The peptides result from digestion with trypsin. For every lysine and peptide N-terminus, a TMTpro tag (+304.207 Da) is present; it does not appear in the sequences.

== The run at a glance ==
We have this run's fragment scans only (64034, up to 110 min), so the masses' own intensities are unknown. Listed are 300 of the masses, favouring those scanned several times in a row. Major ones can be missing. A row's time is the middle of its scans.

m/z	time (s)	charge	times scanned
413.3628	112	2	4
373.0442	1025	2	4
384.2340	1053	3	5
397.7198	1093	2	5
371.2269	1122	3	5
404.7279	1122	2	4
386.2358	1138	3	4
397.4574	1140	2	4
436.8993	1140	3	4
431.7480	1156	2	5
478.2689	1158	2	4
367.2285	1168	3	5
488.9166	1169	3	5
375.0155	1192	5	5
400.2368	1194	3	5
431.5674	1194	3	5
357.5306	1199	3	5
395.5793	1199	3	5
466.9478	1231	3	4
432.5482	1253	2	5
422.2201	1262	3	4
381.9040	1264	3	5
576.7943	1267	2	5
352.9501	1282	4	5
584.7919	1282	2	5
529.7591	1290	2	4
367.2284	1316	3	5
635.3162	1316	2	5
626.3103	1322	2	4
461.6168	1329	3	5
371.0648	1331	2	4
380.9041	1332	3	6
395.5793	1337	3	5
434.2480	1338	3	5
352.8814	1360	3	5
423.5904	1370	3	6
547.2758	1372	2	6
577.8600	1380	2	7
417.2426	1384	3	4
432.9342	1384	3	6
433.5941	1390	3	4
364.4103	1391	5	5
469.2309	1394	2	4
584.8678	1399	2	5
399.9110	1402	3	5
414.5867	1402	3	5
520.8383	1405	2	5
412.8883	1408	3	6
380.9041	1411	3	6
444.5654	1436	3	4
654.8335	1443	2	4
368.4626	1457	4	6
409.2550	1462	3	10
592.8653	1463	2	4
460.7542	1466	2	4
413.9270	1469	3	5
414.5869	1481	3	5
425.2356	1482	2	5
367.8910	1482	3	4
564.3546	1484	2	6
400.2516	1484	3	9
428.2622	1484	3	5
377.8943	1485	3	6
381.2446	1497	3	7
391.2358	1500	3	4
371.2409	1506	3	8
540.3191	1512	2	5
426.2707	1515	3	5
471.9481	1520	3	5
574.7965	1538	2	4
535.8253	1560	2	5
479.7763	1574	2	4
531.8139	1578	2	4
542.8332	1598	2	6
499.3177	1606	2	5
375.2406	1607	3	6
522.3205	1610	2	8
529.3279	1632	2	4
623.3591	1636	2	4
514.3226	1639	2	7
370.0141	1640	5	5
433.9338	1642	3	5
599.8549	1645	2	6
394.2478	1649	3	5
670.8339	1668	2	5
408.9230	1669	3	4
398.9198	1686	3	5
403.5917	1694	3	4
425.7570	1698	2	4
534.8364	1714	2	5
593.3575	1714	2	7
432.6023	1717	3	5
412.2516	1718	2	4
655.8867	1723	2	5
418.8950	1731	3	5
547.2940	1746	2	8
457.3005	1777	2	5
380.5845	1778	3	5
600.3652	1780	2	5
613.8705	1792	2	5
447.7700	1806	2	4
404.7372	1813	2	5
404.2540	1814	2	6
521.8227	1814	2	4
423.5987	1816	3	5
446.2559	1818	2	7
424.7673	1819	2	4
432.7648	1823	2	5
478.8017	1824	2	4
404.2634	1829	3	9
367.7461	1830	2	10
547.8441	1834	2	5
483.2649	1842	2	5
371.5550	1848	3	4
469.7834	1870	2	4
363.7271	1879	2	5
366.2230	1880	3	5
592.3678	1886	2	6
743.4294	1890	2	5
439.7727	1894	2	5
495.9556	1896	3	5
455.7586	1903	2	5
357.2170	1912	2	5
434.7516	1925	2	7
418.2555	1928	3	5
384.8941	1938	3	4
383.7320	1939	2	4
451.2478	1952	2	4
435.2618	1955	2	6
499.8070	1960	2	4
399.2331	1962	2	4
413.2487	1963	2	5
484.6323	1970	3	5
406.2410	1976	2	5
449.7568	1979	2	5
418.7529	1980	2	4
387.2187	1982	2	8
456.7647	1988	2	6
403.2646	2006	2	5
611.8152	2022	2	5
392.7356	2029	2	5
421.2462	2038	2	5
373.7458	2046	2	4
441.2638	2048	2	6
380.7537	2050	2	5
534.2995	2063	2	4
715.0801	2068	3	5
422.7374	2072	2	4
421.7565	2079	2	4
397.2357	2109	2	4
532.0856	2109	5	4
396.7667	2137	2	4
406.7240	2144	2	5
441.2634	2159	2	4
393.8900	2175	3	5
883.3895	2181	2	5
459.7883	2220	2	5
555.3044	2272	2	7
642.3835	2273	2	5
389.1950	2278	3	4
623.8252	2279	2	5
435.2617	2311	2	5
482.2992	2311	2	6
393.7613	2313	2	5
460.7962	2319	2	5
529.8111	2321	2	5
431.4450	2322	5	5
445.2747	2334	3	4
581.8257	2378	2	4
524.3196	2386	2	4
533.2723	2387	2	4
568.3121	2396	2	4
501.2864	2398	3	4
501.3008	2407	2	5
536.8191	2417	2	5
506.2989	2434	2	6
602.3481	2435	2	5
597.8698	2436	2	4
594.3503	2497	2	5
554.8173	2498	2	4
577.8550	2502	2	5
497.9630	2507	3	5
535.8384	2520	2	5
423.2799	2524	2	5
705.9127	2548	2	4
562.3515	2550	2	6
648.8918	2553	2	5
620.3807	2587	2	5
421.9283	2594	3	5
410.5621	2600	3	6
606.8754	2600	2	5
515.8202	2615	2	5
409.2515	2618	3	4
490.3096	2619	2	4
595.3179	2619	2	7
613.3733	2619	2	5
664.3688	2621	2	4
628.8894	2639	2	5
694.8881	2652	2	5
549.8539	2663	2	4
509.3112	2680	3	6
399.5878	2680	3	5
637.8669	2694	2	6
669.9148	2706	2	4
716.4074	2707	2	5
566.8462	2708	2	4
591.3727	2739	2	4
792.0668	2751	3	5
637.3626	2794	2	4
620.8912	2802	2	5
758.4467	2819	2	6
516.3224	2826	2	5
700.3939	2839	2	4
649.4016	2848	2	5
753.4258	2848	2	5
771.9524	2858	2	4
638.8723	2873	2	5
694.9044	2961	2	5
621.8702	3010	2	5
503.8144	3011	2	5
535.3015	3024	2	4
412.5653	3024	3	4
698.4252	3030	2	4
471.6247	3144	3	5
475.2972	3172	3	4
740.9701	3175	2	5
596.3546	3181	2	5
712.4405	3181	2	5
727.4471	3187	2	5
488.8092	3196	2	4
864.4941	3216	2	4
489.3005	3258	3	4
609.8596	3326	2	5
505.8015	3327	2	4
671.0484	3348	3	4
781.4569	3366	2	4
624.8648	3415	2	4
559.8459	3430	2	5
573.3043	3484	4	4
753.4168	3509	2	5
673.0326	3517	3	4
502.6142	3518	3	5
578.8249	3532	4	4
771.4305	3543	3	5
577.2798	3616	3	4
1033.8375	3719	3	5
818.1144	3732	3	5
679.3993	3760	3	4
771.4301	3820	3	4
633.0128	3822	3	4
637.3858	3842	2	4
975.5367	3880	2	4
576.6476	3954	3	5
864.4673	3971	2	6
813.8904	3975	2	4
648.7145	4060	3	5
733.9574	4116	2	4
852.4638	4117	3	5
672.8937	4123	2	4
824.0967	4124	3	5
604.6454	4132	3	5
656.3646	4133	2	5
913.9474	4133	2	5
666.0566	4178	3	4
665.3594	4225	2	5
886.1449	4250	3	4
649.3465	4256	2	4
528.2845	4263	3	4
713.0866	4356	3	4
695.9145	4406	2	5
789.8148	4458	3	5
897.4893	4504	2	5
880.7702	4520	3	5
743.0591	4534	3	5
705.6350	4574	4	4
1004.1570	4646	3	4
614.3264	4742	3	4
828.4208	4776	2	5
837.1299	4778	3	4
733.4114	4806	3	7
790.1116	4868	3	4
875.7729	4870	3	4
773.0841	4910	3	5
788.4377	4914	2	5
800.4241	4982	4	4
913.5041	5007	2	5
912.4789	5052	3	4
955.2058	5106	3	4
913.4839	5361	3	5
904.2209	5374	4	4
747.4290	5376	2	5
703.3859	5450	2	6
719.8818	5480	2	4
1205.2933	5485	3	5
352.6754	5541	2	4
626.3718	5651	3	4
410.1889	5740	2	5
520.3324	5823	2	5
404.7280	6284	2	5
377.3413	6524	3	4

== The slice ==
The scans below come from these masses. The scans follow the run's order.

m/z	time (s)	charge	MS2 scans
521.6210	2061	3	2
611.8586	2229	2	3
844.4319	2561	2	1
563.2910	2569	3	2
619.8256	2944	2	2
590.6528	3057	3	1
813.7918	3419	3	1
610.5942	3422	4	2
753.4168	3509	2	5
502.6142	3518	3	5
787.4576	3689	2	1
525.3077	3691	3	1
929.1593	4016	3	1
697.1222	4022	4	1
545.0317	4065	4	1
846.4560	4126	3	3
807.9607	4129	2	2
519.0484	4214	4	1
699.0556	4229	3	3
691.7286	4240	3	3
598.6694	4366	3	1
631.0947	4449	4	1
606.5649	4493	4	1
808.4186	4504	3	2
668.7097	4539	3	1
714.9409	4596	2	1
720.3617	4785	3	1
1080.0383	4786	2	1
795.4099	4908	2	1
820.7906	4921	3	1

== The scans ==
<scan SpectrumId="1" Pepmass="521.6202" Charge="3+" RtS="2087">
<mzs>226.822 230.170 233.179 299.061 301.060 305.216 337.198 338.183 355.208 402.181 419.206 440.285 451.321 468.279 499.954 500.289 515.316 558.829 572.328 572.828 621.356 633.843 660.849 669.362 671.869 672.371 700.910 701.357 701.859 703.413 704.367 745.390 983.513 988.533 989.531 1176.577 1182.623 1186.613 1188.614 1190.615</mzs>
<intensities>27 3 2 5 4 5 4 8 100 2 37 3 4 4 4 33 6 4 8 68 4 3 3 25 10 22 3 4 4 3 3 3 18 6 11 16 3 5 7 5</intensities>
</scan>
Rank 1: YKEDPM(ox)R 90%
What each peak is:
  305.216 intact tag
  355.208 y3-CH4SO
  402.181 y3-NH3
  419.206 y3
  440.285 a1
  468.279 b1
  500.289 precursor-CH4SO^3+
  515.316 b3^2+
  572.828 b4^2+
  621.356 b5^2+

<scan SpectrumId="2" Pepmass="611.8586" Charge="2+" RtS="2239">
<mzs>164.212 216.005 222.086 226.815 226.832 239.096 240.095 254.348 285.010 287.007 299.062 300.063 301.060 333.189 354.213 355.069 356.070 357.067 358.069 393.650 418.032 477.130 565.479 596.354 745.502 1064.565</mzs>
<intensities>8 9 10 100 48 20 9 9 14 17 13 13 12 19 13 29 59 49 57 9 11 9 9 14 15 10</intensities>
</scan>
Rank 1: not identified

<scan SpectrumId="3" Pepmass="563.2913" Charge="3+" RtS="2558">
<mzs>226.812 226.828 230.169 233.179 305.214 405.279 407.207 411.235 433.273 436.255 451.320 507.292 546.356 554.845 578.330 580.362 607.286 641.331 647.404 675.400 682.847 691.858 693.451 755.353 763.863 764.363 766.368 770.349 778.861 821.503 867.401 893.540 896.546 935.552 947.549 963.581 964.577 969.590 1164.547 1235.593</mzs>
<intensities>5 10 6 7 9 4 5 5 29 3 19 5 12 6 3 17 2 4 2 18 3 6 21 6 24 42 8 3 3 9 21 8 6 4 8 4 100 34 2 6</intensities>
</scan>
Rank 1: MAASRPYAETMR 90%
What each peak is:
  305.214 intact tag
  407.207 y3
  411.235 b5^2+
  436.255 b1
  507.292 b2
  578.330 b3
  607.286 y5
  641.331 b9^2+
  682.847 b10-H2O^2+
  691.858 b10^2+
  770.349 y6
  867.401 y7
  1164.547 y10-NH3
  1235.593 y11-NH3

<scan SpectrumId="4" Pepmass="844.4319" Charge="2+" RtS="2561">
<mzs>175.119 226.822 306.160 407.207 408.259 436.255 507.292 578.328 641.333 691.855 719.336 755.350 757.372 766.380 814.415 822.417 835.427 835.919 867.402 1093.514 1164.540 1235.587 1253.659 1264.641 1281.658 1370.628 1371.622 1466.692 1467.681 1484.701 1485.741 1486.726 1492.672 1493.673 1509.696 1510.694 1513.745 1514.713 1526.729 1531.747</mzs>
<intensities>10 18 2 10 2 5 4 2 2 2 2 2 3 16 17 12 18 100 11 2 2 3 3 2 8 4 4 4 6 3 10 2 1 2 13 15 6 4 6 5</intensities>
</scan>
Same neutral mass as scan 3, in a different charge state and at about the same time. Recurring here: scan 3's b1, b2, b3, b9^2+, b10^2+, y3 and y7.
Rank 1: MAASRPYAETMR 99%
What each peak is:
  175.119 y1
  306.160 y2
  407.207 y3
  408.259 a1
  436.255 b1
  507.292 b2
  578.328 b3
  641.333 b9^2+
  691.855 b10^2+
  757.372 b11^2+
  835.427 precursor-H2O^2+
  835.919 precursor-NH3^2+
  867.402 y7
  1093.514 y9-NH3
  1164.540 y10-NH3
  1235.587 y11-NH3
  1253.659 a9
  1264.641 b9-NH3
  1281.658 b9
  1485.741 a11
  1513.745 b11

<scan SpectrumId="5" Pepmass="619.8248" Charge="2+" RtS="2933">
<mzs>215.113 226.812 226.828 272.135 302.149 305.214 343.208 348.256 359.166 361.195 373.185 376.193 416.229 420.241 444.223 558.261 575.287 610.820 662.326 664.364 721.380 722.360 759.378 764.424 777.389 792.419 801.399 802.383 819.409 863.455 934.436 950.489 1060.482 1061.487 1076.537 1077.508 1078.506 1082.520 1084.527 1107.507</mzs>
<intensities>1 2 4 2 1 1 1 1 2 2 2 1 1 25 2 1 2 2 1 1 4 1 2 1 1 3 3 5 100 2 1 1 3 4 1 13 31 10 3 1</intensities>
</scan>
Rank 1: DPFGAASGGR 99%
What each peak is:
  215.113 y2-NH3
  272.135 y3-NH3
  302.149 int PFG
  305.214 intact tag
  359.166 y4-NH3
  373.185 int PFGA
  376.193 y4
  420.241 b1
  444.223 int PFGAA
  558.261 y7-NH3
  575.287 y7
  610.820 precursor-H2O^2+
  664.364 b3
  721.380 b4
  722.360 y8
  764.424 a5
  792.419 b5
  801.399 y9-H2O
  802.383 y9-NH3
  819.409 y9
  863.455 b6
  950.489 b7

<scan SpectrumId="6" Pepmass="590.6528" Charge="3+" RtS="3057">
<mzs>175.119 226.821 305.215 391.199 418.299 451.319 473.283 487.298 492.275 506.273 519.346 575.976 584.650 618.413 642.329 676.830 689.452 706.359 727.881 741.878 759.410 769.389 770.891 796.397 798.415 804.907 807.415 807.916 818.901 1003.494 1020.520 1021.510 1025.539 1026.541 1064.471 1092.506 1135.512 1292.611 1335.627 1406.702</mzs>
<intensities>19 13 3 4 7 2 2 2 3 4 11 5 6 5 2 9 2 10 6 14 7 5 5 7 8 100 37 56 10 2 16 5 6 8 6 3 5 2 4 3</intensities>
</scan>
Rank 1: ITVAGGGESGQAGAIR plus a sodium ion in place of a proton (+21.982 Da), site not determined 40%
What each peak is:
  175.119 y1
  305.215 intact tag
  418.299 b1
  487.298 y5
  519.346 b2
  584.650 precursor-H2O^3+
  618.413 b3
  676.830 y15^2+
  689.452 b4
  759.410 y8
  1064.471 y12-NH3
  1135.512 y13-NH3
  1335.627 y15-NH3

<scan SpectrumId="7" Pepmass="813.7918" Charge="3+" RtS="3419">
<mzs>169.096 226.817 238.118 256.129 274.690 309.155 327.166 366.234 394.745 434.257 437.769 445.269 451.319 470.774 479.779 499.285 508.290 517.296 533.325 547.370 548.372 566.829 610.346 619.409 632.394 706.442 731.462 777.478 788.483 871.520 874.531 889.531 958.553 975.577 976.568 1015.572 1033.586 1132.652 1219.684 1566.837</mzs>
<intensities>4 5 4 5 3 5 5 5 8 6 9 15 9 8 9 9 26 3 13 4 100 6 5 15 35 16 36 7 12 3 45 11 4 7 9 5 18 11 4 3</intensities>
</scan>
Rank 1: EVVVGTSGVSSSATPASAPK 98%
What each peak is:
  169.096 int PA
  238.118 int PAS-H2O
  256.129 int PAS
  274.690 y2^2+
  327.166 int PASA
  434.257 b1
  437.769 y6^2+
  451.319 y1
  479.779 y7-NH3^2+
  533.325 b2
  548.372 y2
  619.409 y3
  632.394 b3
  706.442 y4
  731.462 b4
  777.478 y5
  788.483 b5
  871.520 b6-H2O
  874.531 y6
  889.531 b6
  958.553 b7-H2O
  975.577 y7
  976.568 b7
  1015.572 b8-H2O
  1033.586 b8
  1132.652 b9
  1219.684 b10

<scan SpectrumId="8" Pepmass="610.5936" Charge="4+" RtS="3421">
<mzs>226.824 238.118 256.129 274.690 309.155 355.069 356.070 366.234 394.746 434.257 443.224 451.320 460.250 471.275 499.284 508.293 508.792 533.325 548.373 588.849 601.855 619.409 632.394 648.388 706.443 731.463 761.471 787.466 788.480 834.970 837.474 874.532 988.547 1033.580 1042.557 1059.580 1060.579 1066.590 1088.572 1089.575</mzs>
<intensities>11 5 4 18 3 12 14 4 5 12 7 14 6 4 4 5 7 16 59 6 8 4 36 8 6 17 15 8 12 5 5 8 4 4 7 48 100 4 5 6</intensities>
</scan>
Rank 1: EVVVGTSGVASSSTPASAPK 85%; or EVVVGTSGVSSSATPASAPK 5%
What each peak is for the first candidate:
  238.118 int PAS-H2O
  256.129 int PAS
  274.690 y2^2+
  434.257 b1
  451.320 y1
  533.325 b2
  548.373 y2
  619.409 y3
  632.394 b3
  706.443 y4
  731.463 b4
  788.480 b5
  874.532 y6
  1033.580 b8

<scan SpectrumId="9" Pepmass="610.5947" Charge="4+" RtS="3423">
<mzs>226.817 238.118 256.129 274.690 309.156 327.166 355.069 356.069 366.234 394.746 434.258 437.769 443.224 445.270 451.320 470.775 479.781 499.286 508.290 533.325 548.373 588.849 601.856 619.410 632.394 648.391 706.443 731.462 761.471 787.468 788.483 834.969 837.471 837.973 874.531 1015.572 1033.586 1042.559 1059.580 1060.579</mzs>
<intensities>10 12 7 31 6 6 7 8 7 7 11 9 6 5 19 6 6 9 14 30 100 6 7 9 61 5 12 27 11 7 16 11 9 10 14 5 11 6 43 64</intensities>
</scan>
Same precursor as scan 8 and at about the same time. Recurring here: scan 8's b5, b8, y1, y2, y2^2+, y3, y4 and y6.
Rank 1: EVVVGTSGVASSSTPASAPK 85%; or EVVVGTSGVSSSATPASAPK 5%
What each peak is for the first candidate:
  238.118 int PAS-H2O
  256.129 int PAS
  274.690 y2^2+
  327.166 int PASA
  434.258 b1
  437.769 y6^2+
  451.320 y1
  479.781 y7-NH3^2+
  533.325 b2
  548.373 y2
  619.410 y3
  632.394 b3
  706.443 y4
  731.462 b4
  788.483 b5
  874.531 y6
  1015.572 b8-H2O
  1033.586 b8

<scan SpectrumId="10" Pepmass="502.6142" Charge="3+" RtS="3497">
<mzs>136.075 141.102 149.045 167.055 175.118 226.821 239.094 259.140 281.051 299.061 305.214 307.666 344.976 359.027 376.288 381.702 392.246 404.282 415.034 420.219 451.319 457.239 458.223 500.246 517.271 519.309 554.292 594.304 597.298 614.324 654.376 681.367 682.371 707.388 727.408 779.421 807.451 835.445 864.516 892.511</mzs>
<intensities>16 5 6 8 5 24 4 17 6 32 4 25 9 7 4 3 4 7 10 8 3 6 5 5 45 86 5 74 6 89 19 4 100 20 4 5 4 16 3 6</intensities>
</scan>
Rank 1: VDYPLPPTGSR 99%
What each peak is:
  136.075 immonium Y
  175.118 y1
  259.140 y5^2+
  305.214 intact tag
  307.666 y6^2+
  376.288 a1
  404.282 b1
  420.219 y4
  500.246 y5-NH3
  517.271 y5
  519.309 b2
  597.298 y6-NH3
  614.324 y6
  654.376 a3
  682.371 b3
  727.408 y7
  779.421 b4
  864.516 a5
  892.511 b5

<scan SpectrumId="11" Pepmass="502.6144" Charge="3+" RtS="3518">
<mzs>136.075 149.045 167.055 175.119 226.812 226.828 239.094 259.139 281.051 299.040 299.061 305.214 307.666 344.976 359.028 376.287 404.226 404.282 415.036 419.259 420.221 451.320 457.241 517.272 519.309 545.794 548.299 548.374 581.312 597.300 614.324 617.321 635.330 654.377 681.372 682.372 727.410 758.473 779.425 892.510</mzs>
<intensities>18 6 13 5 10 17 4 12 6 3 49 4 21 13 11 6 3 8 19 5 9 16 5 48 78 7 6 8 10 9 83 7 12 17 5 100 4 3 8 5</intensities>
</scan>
The same precursor as scan 10 and at about the same time. Recurring here: that scan's b5, y1, y4, y5, y5^2+, y6, y6^2+ and y7.
Rank 1: VDYPLPPTGSR 99%
What each peak is:
  136.075 immonium Y
  175.119 y1
  259.139 y5^2+
  305.214 intact tag
  307.666 y6^2+
  376.287 a1
  404.226 y8-NH3^2+
  404.282 b1
  420.221 y4
  517.272 y5
  519.309 b2
  597.300 y6-NH3
  614.324 y6
  654.377 a3
  682.372 b3
  727.410 y7
  779.425 b4
  892.510 b5

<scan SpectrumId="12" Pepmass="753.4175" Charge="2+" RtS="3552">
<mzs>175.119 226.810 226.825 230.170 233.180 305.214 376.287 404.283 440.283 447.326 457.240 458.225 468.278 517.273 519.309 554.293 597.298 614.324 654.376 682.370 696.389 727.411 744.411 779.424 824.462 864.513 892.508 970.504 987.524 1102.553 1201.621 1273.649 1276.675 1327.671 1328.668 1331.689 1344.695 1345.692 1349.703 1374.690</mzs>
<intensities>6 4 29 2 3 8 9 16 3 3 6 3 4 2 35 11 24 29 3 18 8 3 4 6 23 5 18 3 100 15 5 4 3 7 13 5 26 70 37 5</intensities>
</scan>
Same neutral mass as scan 10, at another charge. Recurring here: scan 10's b2, b3, b4, b5, y1, y5, y6 and y7.
Rank 1: VDYPLPPTGSR 99%
What each peak is:
  175.119 y1
  305.214 intact tag
  376.287 a1
  404.283 b1
  517.273 y5
  519.309 b2
  597.298 y6-NH3
  614.324 y6
  654.376 a3
  682.370 b3
  727.411 y7
  744.411 precursor-H2O^2+
  779.424 b4
  824.462 y8
  864.513 a5
  892.508 b5
  970.504 y9-NH3
  987.524 y9
  1102.553 y10

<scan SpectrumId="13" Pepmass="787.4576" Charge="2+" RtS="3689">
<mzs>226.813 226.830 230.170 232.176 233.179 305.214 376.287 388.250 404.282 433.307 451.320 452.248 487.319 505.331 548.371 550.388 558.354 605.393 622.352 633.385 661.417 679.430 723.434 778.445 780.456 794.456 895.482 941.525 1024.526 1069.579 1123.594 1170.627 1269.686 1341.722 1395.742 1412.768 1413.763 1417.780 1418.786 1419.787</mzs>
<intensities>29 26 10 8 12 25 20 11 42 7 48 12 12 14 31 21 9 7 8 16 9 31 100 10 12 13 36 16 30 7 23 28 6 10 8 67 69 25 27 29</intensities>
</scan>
Rank 1: VTQFDEVK 99%
What each peak is:
  305.214 intact tag
  376.287 a1
  404.282 b1
  433.307 y1-H2O
  451.320 y1
  487.319 b2-H2O
  505.331 b2
  550.388 y2
  605.393 a3
  633.385 b3
  661.417 y3-H2O
  679.430 y3
  778.445 precursor-H2O^2+
  780.456 b4
  794.456 y4
  895.482 b5
  941.525 y5
  1024.526 b6
  1069.579 y6
  1123.594 b7
  1170.627 y7

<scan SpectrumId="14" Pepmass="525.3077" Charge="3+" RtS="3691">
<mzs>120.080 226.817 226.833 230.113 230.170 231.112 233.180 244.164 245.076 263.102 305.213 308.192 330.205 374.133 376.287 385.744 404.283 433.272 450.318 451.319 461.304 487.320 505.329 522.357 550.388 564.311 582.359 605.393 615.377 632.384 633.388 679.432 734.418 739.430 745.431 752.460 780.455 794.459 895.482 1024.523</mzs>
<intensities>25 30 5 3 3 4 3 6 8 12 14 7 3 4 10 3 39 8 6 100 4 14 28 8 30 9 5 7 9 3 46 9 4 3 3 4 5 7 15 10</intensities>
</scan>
The same neutral mass as scan 13, in a different charge state and at about the same time. The peaks in common include scan 13's b3, b4, b5, b6, y1, y2, y3 and y4.
Rank 1: VTQFDEVK 99%
What each peak is:
  120.080 immonium F
  230.113 int TQ
  245.076 int DE
  263.102 int FD
  305.213 intact tag
  376.287 a1
  404.283 b1
  451.319 y1
  487.320 b2-H2O
  505.329 b2
  550.388 y2
  605.393 a3
  615.377 b3-H2O
  633.388 b3
  679.432 y3
  752.460 a4
  780.455 b4
  794.459 y4
  895.482 b5
  1024.523 b6

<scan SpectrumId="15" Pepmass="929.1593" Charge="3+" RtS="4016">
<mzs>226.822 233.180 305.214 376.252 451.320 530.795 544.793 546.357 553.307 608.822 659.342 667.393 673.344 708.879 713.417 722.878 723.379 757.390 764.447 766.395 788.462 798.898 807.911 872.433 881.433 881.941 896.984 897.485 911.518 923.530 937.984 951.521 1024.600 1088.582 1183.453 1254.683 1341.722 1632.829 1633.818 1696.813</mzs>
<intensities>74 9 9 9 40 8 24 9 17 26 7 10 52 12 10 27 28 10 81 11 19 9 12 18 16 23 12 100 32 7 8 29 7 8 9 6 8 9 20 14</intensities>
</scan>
Rank 1: GALNQYHQEVSTEIFPSEK 99%
What each peak is:
  305.214 intact tag
  451.320 y1
  544.793 b7^2+
  546.357 b3
  608.822 b8^2+
  667.393 y3
  673.344 b9^2+
  722.878 b10^2+
  723.379 b10^2+ isotope
  757.390 b11-H2O^2+
  764.447 y4
  766.395 b11^2+
  788.462 b5
  807.911 b12-H2O^2+
  872.433 b13-H2O^2+
  881.433 b13^2+
  881.941 b13^2+ isotope
  911.518 y5
  923.530 a6
  937.984 b14^2+
  951.521 b6
  1024.600 y6
  1088.582 b7
  1254.683 y8
  1341.722 y9
  1632.829 b12

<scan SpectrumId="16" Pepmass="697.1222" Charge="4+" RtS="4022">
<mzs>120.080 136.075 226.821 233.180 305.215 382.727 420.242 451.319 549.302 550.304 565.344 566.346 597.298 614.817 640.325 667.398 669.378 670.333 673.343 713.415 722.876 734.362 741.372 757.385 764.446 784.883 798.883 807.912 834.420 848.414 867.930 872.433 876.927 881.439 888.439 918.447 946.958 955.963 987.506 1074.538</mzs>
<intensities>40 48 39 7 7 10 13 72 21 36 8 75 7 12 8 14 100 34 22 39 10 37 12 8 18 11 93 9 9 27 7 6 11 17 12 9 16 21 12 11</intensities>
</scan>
The same neutral mass as scan 15, at another charge and at about the same time. The peaks in common include that scan's b9^2+, b10^2+, b13^2+, y1, y3 and y4.
Rank 1: GALNQYHQEVSTEIFPSEK 90%
What each peak is:
  120.080 immonium F
  136.075 immonium Y
  305.215 intact tag
  382.727 y4^2+
  451.319 y1
  667.398 y3
  673.343 b9^2+
  722.876 b10^2+
  757.385 b11-H2O^2+
  764.446 y4
  807.912 b12-H2O^2+
  872.433 b13-H2O^2+
  881.439 b13^2+
Apparently also in the isolation window: DGYTFVSHQQEVGTGYFDK, charge 4, m/z 697.35; its peaks: y2 566.346, b3 640.325, y3 713.415, b4 741.372, b5 888.439, b6 987.506, b7 1074.538

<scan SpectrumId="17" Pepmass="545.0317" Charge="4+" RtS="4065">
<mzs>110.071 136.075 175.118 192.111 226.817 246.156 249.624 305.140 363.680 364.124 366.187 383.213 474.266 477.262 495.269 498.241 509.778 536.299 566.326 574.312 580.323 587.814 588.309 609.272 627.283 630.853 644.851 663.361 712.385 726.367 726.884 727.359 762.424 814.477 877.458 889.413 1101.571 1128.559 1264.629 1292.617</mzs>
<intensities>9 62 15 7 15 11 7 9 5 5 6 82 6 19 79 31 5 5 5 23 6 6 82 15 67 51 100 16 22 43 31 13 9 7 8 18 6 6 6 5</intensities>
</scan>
Rank 1: GDQIRDWLYVEDHAR 99%
What each peak is:
  110.071 immonium H
  136.075 immonium Y
  175.118 y1
  192.111 y3^2+
  246.156 y2
  249.624 y4^2+
  305.140 y5-H2O^2+
  363.680 y6^2+
  366.187 y3-NH3
  383.213 y3
  477.262 b2
  495.269 b6^2+
  498.241 y4
  588.309 b7^2+
  609.272 y5-H2O
  627.283 y5
  644.851 b8^2+
  726.367 precursor^3+
  889.413 y7

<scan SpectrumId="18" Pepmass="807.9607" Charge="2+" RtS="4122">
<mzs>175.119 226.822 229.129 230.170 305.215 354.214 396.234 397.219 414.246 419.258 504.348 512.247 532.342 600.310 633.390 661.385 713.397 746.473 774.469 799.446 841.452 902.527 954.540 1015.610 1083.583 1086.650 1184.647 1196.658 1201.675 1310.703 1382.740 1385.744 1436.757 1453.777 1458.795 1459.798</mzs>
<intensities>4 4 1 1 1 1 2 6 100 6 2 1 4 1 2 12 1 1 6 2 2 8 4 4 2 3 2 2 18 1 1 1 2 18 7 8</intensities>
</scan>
Rank 1: NLELQLADPAAR 99%
What each peak is:
  175.119 y1
  229.129 y2-NH3
  305.215 intact tag
  396.234 y4-H2O
  397.219 y4-NH3
  414.246 y4
  419.258 b1
  504.348 a2
  512.247 y5-NH3
  532.342 b2
  600.310 y6
  633.390 a3
  661.385 b3
  713.397 y7
  746.473 a4
  774.469 b4
  799.446 precursor-NH3^2+
  841.452 y8
  902.527 b5
  954.540 y9
  1015.610 b6
  1083.583 y10
  1086.650 b7
  1184.647 b8-NH3
  1196.658 y11
  1201.675 b8

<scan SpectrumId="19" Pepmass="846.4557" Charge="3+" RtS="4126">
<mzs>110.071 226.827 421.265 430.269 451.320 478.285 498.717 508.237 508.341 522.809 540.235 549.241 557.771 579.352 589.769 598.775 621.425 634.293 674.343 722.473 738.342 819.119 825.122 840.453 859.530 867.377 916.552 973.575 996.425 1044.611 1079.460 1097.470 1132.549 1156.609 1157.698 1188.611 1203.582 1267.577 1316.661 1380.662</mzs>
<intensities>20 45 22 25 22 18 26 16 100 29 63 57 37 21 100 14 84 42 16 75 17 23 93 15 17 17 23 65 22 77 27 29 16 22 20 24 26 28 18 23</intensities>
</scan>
Rank 1: GM(ox)NDEETVALIAGGHTLGK 99%
What each peak is:
  110.071 immonium H
  421.265 y5-H2O^2+
  430.269 y5^2+
  451.320 y1
  478.285 y7-H2O^2+
  508.341 y2
  522.809 y8^2+
  579.352 y9^2+
  621.425 y3
  674.343 b4-CH4SO
  722.473 y4
  738.342 b4
  825.122 precursor-CH4SO^3+
  840.453 precursor-H2O^3+
  859.530 y5
  867.377 b5
  916.552 y6
  973.575 y7
  996.425 b6
  1044.611 y8
  1079.460 b7-H2O
  1097.470 b7
  1132.549 b8-CH4SO
  1157.698 y9
  1203.582 b9-CH4SO
  1267.577 b9
  1316.661 b10-CH4SO
  1380.662 b10

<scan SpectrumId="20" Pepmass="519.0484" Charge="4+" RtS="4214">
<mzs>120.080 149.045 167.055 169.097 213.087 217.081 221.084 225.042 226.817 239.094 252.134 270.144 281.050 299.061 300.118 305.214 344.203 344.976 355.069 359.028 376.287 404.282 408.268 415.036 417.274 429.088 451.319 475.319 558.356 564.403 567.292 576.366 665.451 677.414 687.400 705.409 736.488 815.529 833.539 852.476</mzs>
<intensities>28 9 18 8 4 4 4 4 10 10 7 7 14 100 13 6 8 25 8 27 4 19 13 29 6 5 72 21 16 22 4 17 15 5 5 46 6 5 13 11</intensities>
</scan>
Rank 1: VATEFSETAPATLK 99%
What each peak is:
  120.080 immonium F
  169.097 int AP
  217.081 int SE
  252.134 int TAP-H2O
  270.144 int TAP
  305.214 intact tag
  376.287 a1
  404.282 b1
  408.268 y5-H2O^2+
  417.274 y5^2+
  451.319 y1
  475.319 b2
  558.356 b3-H2O
  564.403 y2
  576.366 b3
  665.451 y3
  677.414 a4
  687.400 b4-H2O
  705.409 b4
  736.488 y4
  815.529 y5-H2O
  833.539 y5
  852.476 b5

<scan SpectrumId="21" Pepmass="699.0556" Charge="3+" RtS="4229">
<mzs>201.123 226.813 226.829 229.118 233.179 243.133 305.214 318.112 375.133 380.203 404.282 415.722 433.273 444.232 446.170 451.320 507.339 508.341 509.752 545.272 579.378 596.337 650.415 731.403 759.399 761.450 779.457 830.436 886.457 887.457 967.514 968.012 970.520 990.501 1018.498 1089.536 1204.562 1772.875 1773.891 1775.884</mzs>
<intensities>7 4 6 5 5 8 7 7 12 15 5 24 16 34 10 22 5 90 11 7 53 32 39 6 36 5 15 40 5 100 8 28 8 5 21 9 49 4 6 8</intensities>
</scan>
Rank 1: none found

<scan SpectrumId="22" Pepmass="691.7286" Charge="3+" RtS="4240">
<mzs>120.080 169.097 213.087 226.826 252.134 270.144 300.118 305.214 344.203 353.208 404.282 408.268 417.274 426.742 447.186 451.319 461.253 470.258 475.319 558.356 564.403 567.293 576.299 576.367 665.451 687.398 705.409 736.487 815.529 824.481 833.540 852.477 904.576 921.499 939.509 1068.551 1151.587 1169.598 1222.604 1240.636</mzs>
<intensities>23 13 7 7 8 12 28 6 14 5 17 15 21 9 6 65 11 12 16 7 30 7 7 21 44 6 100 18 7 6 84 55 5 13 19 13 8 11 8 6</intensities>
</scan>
Same neutral mass as scan 20, at another charge and at about the same time. The peaks in common include scan 20's b4, b5, y1, y2, y3, y4, y5 and y5^2+.
Rank 1: VATEFSETAPATLK 99%
What each peak is:
  120.080 immonium F
  169.097 int AP
  252.134 int TAP-H2O
  270.144 int TAP
  305.214 intact tag
  404.282 b1
  408.268 y5-H2O^2+
  417.274 y5^2+
  451.319 y1
  475.319 b2
  558.356 b3-H2O
  564.403 y2
  576.367 b3
  665.451 y3
  687.398 b4-H2O
  705.409 b4
  736.487 y4
  815.529 y5-H2O
  824.481 a5
  833.540 y5
  852.477 b5
  904.576 y6
  921.499 b6-H2O
  939.509 b6
  1068.551 b7
  1151.587 b8-H2O
  1169.598 b8
  1240.636 b9

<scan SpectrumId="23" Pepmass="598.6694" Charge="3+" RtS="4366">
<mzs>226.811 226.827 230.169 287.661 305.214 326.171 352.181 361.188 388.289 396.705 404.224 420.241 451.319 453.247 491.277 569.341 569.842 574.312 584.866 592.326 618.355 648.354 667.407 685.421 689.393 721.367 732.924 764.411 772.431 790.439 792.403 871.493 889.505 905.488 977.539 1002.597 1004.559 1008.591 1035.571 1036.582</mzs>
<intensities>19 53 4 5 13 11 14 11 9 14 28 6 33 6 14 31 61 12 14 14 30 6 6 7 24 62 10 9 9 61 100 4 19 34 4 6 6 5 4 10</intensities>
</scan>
Rank 1: GETQ(deam)ALVTATLGTAR 99%
What each peak is:
  305.214 intact tag
  404.224 y4
  491.277 b2
  574.312 b3-H2O
  592.326 b3
  618.355 y6
  689.393 y7
  721.367 b4
  764.411 a5
  772.431 y8-H2O
  790.439 y8
  792.403 b5
  871.493 y9-H2O
  889.505 y9
  905.488 b6
  1002.597 y10
  1004.559 b7

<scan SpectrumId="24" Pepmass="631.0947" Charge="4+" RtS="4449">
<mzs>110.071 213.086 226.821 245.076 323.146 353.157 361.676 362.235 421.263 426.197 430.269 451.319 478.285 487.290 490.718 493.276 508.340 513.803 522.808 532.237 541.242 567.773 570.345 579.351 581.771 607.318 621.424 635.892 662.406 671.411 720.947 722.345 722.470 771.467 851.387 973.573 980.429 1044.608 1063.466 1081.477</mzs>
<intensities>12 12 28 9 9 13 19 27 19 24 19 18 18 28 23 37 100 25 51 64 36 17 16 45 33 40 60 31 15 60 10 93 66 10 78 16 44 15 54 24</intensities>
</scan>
Against scan 19, the neutral mass is about 16.00 Da lighter. Recurring here: scan 19's y2, y3, y4, y5^2+, y7, y8, y8^2+ and y9^2+. Shifted by that mass: that scan's b4 to 722.345, b5 to 851.387, b6 to 980.429, b7 to 1081.477.
Rank 1: GMNDEETVALIAGGHTLGK 99%
What each peak is:
  110.071 immonium H
  245.076 int DE
  323.146 int AGGH
  353.157 int GGHT
  362.235 b1
  421.263 y5-H2O^2+
  430.269 y5^2+
  451.319 y1
  478.285 y7-H2O^2+
  487.290 y7^2+
  493.276 b2
  508.340 y2
  513.803 y8-H2O^2+
  522.808 y8^2+
  570.345 y9-H2O^2+
  579.351 y9^2+
  607.318 b3
  621.424 y3
  635.892 y10^2+
  662.406 y11-H2O^2+
  671.411 y11^2+
  720.947 y12^2+
  722.345 b4
  722.470 y4
  771.467 y13^2+
  851.387 b5
  973.573 y7
  980.429 b6
  1044.608 y8
  1063.466 b7-H2O
  1081.477 b7

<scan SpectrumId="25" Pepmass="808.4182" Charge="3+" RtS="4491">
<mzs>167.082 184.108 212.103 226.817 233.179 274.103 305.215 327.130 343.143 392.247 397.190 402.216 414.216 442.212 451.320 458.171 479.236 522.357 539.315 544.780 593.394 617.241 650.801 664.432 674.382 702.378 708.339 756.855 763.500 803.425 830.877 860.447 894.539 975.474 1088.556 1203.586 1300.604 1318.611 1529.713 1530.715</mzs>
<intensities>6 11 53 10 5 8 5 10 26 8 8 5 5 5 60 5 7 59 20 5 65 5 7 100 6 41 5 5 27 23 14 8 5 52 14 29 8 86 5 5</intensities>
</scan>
Rank 1: SFYTGDLDDPNMVAAAK 99%
What each peak is:
  184.108 int PN-CO
  212.103 int PN
  274.103 int TGD
  305.215 intact tag
  327.130 int DPN
  343.143 int PNM
  392.247 b1
  442.212 int PNMV
  451.320 y1
  458.171 int DPNM
  522.357 y2
  539.315 b2
  593.394 y3
  664.432 y4
  674.382 a3
  702.378 b3
  763.500 y5
  803.425 b4
  860.447 b5
  894.539 y6
  975.474 b6
  1088.556 b7
  1203.586 b8
  1300.604 b9-H2O
  1318.611 b9
  1529.713 b11
  1530.715 b11 isotope

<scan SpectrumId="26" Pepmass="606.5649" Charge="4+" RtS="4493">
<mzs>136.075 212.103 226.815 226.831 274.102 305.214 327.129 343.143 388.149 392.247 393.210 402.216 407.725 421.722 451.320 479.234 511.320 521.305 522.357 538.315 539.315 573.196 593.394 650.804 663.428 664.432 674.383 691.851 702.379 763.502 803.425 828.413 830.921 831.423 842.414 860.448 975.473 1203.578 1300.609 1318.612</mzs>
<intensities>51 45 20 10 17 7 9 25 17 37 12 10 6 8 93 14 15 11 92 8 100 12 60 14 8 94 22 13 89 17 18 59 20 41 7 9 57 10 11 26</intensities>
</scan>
Same neutral mass as scan 25, in a different charge state and at about the same time. The peaks in common include scan 25's b6, b8, b9, y1, y2, y3, y4 and y5.
Rank 1: SFYTGDLDDPNMVAAAK 99%
What each peak is:
  136.075 immonium Y
  212.103 int PN
  274.102 int TGD
  305.214 intact tag
  327.129 int DPN
  343.143 int PNM
  392.247 b1
  451.320 y1
  511.320 a2
  521.305 b2-H2O
  522.357 y2
  539.315 b2
  593.394 y3
  664.432 y4
  674.383 a3
  702.379 b3
  763.502 y5
  803.425 b4
  860.448 b5
  975.473 b6
  1203.578 b8
  1300.609 b9-H2O
  1318.612 b9

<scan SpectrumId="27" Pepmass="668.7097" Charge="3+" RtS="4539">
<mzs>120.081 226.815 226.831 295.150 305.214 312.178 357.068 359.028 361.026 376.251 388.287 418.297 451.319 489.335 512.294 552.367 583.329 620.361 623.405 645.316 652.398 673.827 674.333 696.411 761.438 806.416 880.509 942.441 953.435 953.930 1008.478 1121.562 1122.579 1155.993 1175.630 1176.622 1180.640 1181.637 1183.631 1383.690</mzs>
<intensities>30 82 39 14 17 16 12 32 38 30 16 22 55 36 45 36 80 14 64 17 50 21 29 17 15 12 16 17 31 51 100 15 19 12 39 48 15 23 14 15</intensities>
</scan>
Rank 1: ISDGQ(deam)SDIFIATK 95%
What each peak is:
  120.081 immonium F
  305.214 intact tag
  418.297 b1
  451.319 y1
  552.367 y2
  620.361 b3
  623.405 y3
  806.416 b5
  1008.478 b7
  1121.562 b8

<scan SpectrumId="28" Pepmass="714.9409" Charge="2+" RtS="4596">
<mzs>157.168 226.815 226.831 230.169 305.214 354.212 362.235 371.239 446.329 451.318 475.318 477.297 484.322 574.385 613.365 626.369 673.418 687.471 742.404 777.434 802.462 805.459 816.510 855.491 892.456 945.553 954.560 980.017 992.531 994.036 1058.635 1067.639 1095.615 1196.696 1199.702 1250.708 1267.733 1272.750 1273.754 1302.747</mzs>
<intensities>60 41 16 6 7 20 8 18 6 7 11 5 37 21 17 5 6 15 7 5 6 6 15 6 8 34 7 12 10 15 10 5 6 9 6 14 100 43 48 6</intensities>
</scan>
Rank 1: GLVIEEIPVR 99%
What each peak is:
  305.214 intact tag
  354.212 y3-NH3
  362.235 b1
  371.239 y3
  475.318 b2
  484.322 y4
  574.385 b3
  613.365 y5
  687.471 b4
  742.404 y6
  816.510 b5
  855.491 y7
  945.553 b6
  954.560 y8
  1058.635 b7
  1067.639 y9

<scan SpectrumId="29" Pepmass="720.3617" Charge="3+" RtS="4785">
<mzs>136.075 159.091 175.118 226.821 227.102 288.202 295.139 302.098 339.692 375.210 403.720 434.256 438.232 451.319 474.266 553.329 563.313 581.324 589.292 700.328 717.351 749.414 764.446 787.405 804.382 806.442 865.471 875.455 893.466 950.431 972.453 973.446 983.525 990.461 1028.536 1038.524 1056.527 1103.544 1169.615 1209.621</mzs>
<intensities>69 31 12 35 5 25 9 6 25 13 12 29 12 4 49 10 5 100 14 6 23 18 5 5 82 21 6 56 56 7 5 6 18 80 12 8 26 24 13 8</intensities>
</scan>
Rank 1: EFPAGSYLWSQDGEIR 99%
What each peak is:
  136.075 immonium Y
  159.091 immonium W
  175.118 y1
  288.202 y2
  302.098 int DGE
  434.256 b1
  474.266 y4
  553.329 a2
  563.313 b2-H2O
  581.324 b2
  589.292 y5
  700.328 y6-NH3
  717.351 y6
  749.414 b4
  804.382 y7
  806.442 b5
  865.471 a6
  875.455 b6-H2O
  893.466 b6
  972.453 y8-H2O
  990.461 y8
  1028.536 a7
  1038.524 b7-H2O
  1056.527 b7
  1103.544 y9
  1169.615 b8

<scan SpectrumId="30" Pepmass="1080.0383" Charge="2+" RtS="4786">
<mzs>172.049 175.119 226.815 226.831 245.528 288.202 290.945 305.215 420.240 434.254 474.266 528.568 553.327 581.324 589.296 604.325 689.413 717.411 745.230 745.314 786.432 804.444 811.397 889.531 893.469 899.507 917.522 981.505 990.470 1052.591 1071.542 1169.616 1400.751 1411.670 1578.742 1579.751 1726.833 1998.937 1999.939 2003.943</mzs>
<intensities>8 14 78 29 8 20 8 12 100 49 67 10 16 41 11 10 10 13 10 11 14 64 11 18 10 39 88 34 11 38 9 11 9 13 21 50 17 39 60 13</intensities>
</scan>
Same neutral mass as scan 29, at another charge and at about the same time. Recurring here: that scan's b2, b6, b8, y1, y2, y4, y5 and y8.
Rank 1: EFPAGSYLWSQDGEIR 99%
What each peak is:
  175.119 y1
  288.202 y2
  305.215 intact tag
  434.254 b1
  474.266 y4
  553.327 a2
  581.324 b2
  589.296 y5
  893.469 b6
  990.470 y8
  1169.616 b8
  1578.742 y14

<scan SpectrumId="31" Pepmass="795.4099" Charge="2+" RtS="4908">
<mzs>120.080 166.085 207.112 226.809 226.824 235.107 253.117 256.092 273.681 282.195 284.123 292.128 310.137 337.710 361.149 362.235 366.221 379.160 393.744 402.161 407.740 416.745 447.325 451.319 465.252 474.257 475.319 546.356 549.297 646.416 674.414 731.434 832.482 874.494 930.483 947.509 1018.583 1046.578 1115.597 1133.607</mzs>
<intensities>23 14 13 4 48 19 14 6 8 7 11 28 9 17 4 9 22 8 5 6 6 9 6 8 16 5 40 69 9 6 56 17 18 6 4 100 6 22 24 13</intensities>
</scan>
Rank 1: GLAQGTDVSFGSF 99%
What each peak is:
  120.080 immonium F
  166.085 y1
  235.107 y2-H2O
  253.117 y2
  292.128 y3-H2O
  310.137 y3
  362.235 b1
  379.160 int SFGS
  402.161 int QGTD
  447.325 a2
  475.319 b2
  546.356 b3
  646.416 a4
  674.414 b4
  731.434 b5
  832.482 b6
  930.483 b7-NH3
  947.509 b7
  1018.583 a8
  1046.578 b8
  1115.597 b9-H2O
  1133.607 b9

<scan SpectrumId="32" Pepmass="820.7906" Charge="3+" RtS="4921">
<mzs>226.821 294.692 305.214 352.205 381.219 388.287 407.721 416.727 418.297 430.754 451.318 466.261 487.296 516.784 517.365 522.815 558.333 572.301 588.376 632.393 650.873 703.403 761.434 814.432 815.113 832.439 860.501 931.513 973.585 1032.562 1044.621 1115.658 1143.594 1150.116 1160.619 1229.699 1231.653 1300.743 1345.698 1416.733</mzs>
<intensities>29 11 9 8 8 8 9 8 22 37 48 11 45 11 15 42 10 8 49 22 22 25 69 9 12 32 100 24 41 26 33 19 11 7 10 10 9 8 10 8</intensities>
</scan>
Rank 1: LVDEVLAANAQTVEDHK 99%
What each peak is:
  294.692 y2^2+
  305.214 intact tag
  352.205 y3^2+
  407.721 y4-H2O^2+
  416.727 y4^2+
  418.297 b1
  451.318 y1
  466.261 y5^2+
  516.784 y6^2+
  517.365 b2
  572.301 y7-NH3^2+
  588.376 y2
  632.393 b3
  703.403 y3
  761.434 b4
  814.432 y4-H2O
  815.113 precursor-NH3^3+
  832.439 y4
  860.501 b5
  931.513 y5
  973.585 b6
  1032.562 y6
  1044.621 b7
  1115.658 b8
  1143.594 y7-NH3
  1160.619 y7
  1229.699 b9
  1231.653 y8
  1300.743 b10
  1345.698 y9
  1416.733 y10

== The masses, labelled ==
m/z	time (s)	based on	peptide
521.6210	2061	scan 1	YKEDPM(ox)R
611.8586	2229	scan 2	not assigned
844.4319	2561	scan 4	MAASRPYAETMR
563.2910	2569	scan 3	MAASRPYAETMR
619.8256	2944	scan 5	DPFGAASGGR
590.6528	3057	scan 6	ITVAGGGESGQAGAIR plus a sodium ion in place of a proton (+21.982 Da), site not determined (only a guess)
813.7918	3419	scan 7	EVVVGTSGVSSSATPASAPK
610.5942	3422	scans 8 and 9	EVVVGTSGVASSSTPASAPK
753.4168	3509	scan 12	VDYPLPPTGSR
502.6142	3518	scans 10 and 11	VDYPLPPTGSR
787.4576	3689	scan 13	VTQFDEVK
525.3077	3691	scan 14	VTQFDEVK
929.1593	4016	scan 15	GALNQYHQEVSTEIFPSEK
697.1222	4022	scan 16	GALNQYHQEVSTEIFPSEK
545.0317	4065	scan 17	GDQIRDWLYVEDHAR
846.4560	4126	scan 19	GM(ox)NDEETVALIAGGHTLGK
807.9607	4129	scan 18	NLELQLADPAAR
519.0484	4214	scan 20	VATEFSETAPATLK
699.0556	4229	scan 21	not assigned
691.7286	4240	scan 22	VATEFSETAPATLK
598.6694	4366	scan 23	GETQ(deam)ALVTATLGTAR
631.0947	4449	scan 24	GMNDEETVALIAGGHTLGK
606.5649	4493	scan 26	SFYTGDLDDPNMVAAAK
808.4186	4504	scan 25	SFYTGDLDDPNMVAAAK
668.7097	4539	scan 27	ISDGQ(deam)SDIFIATK
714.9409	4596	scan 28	GLVIEEIPVR
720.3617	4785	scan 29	EFPAGSYLWSQDGEIR
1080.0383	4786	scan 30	EFPAGSYLWSQDGEIR
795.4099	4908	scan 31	GLAQGTDVSFGSF
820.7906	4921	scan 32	LVDEVLAANAQTVEDHK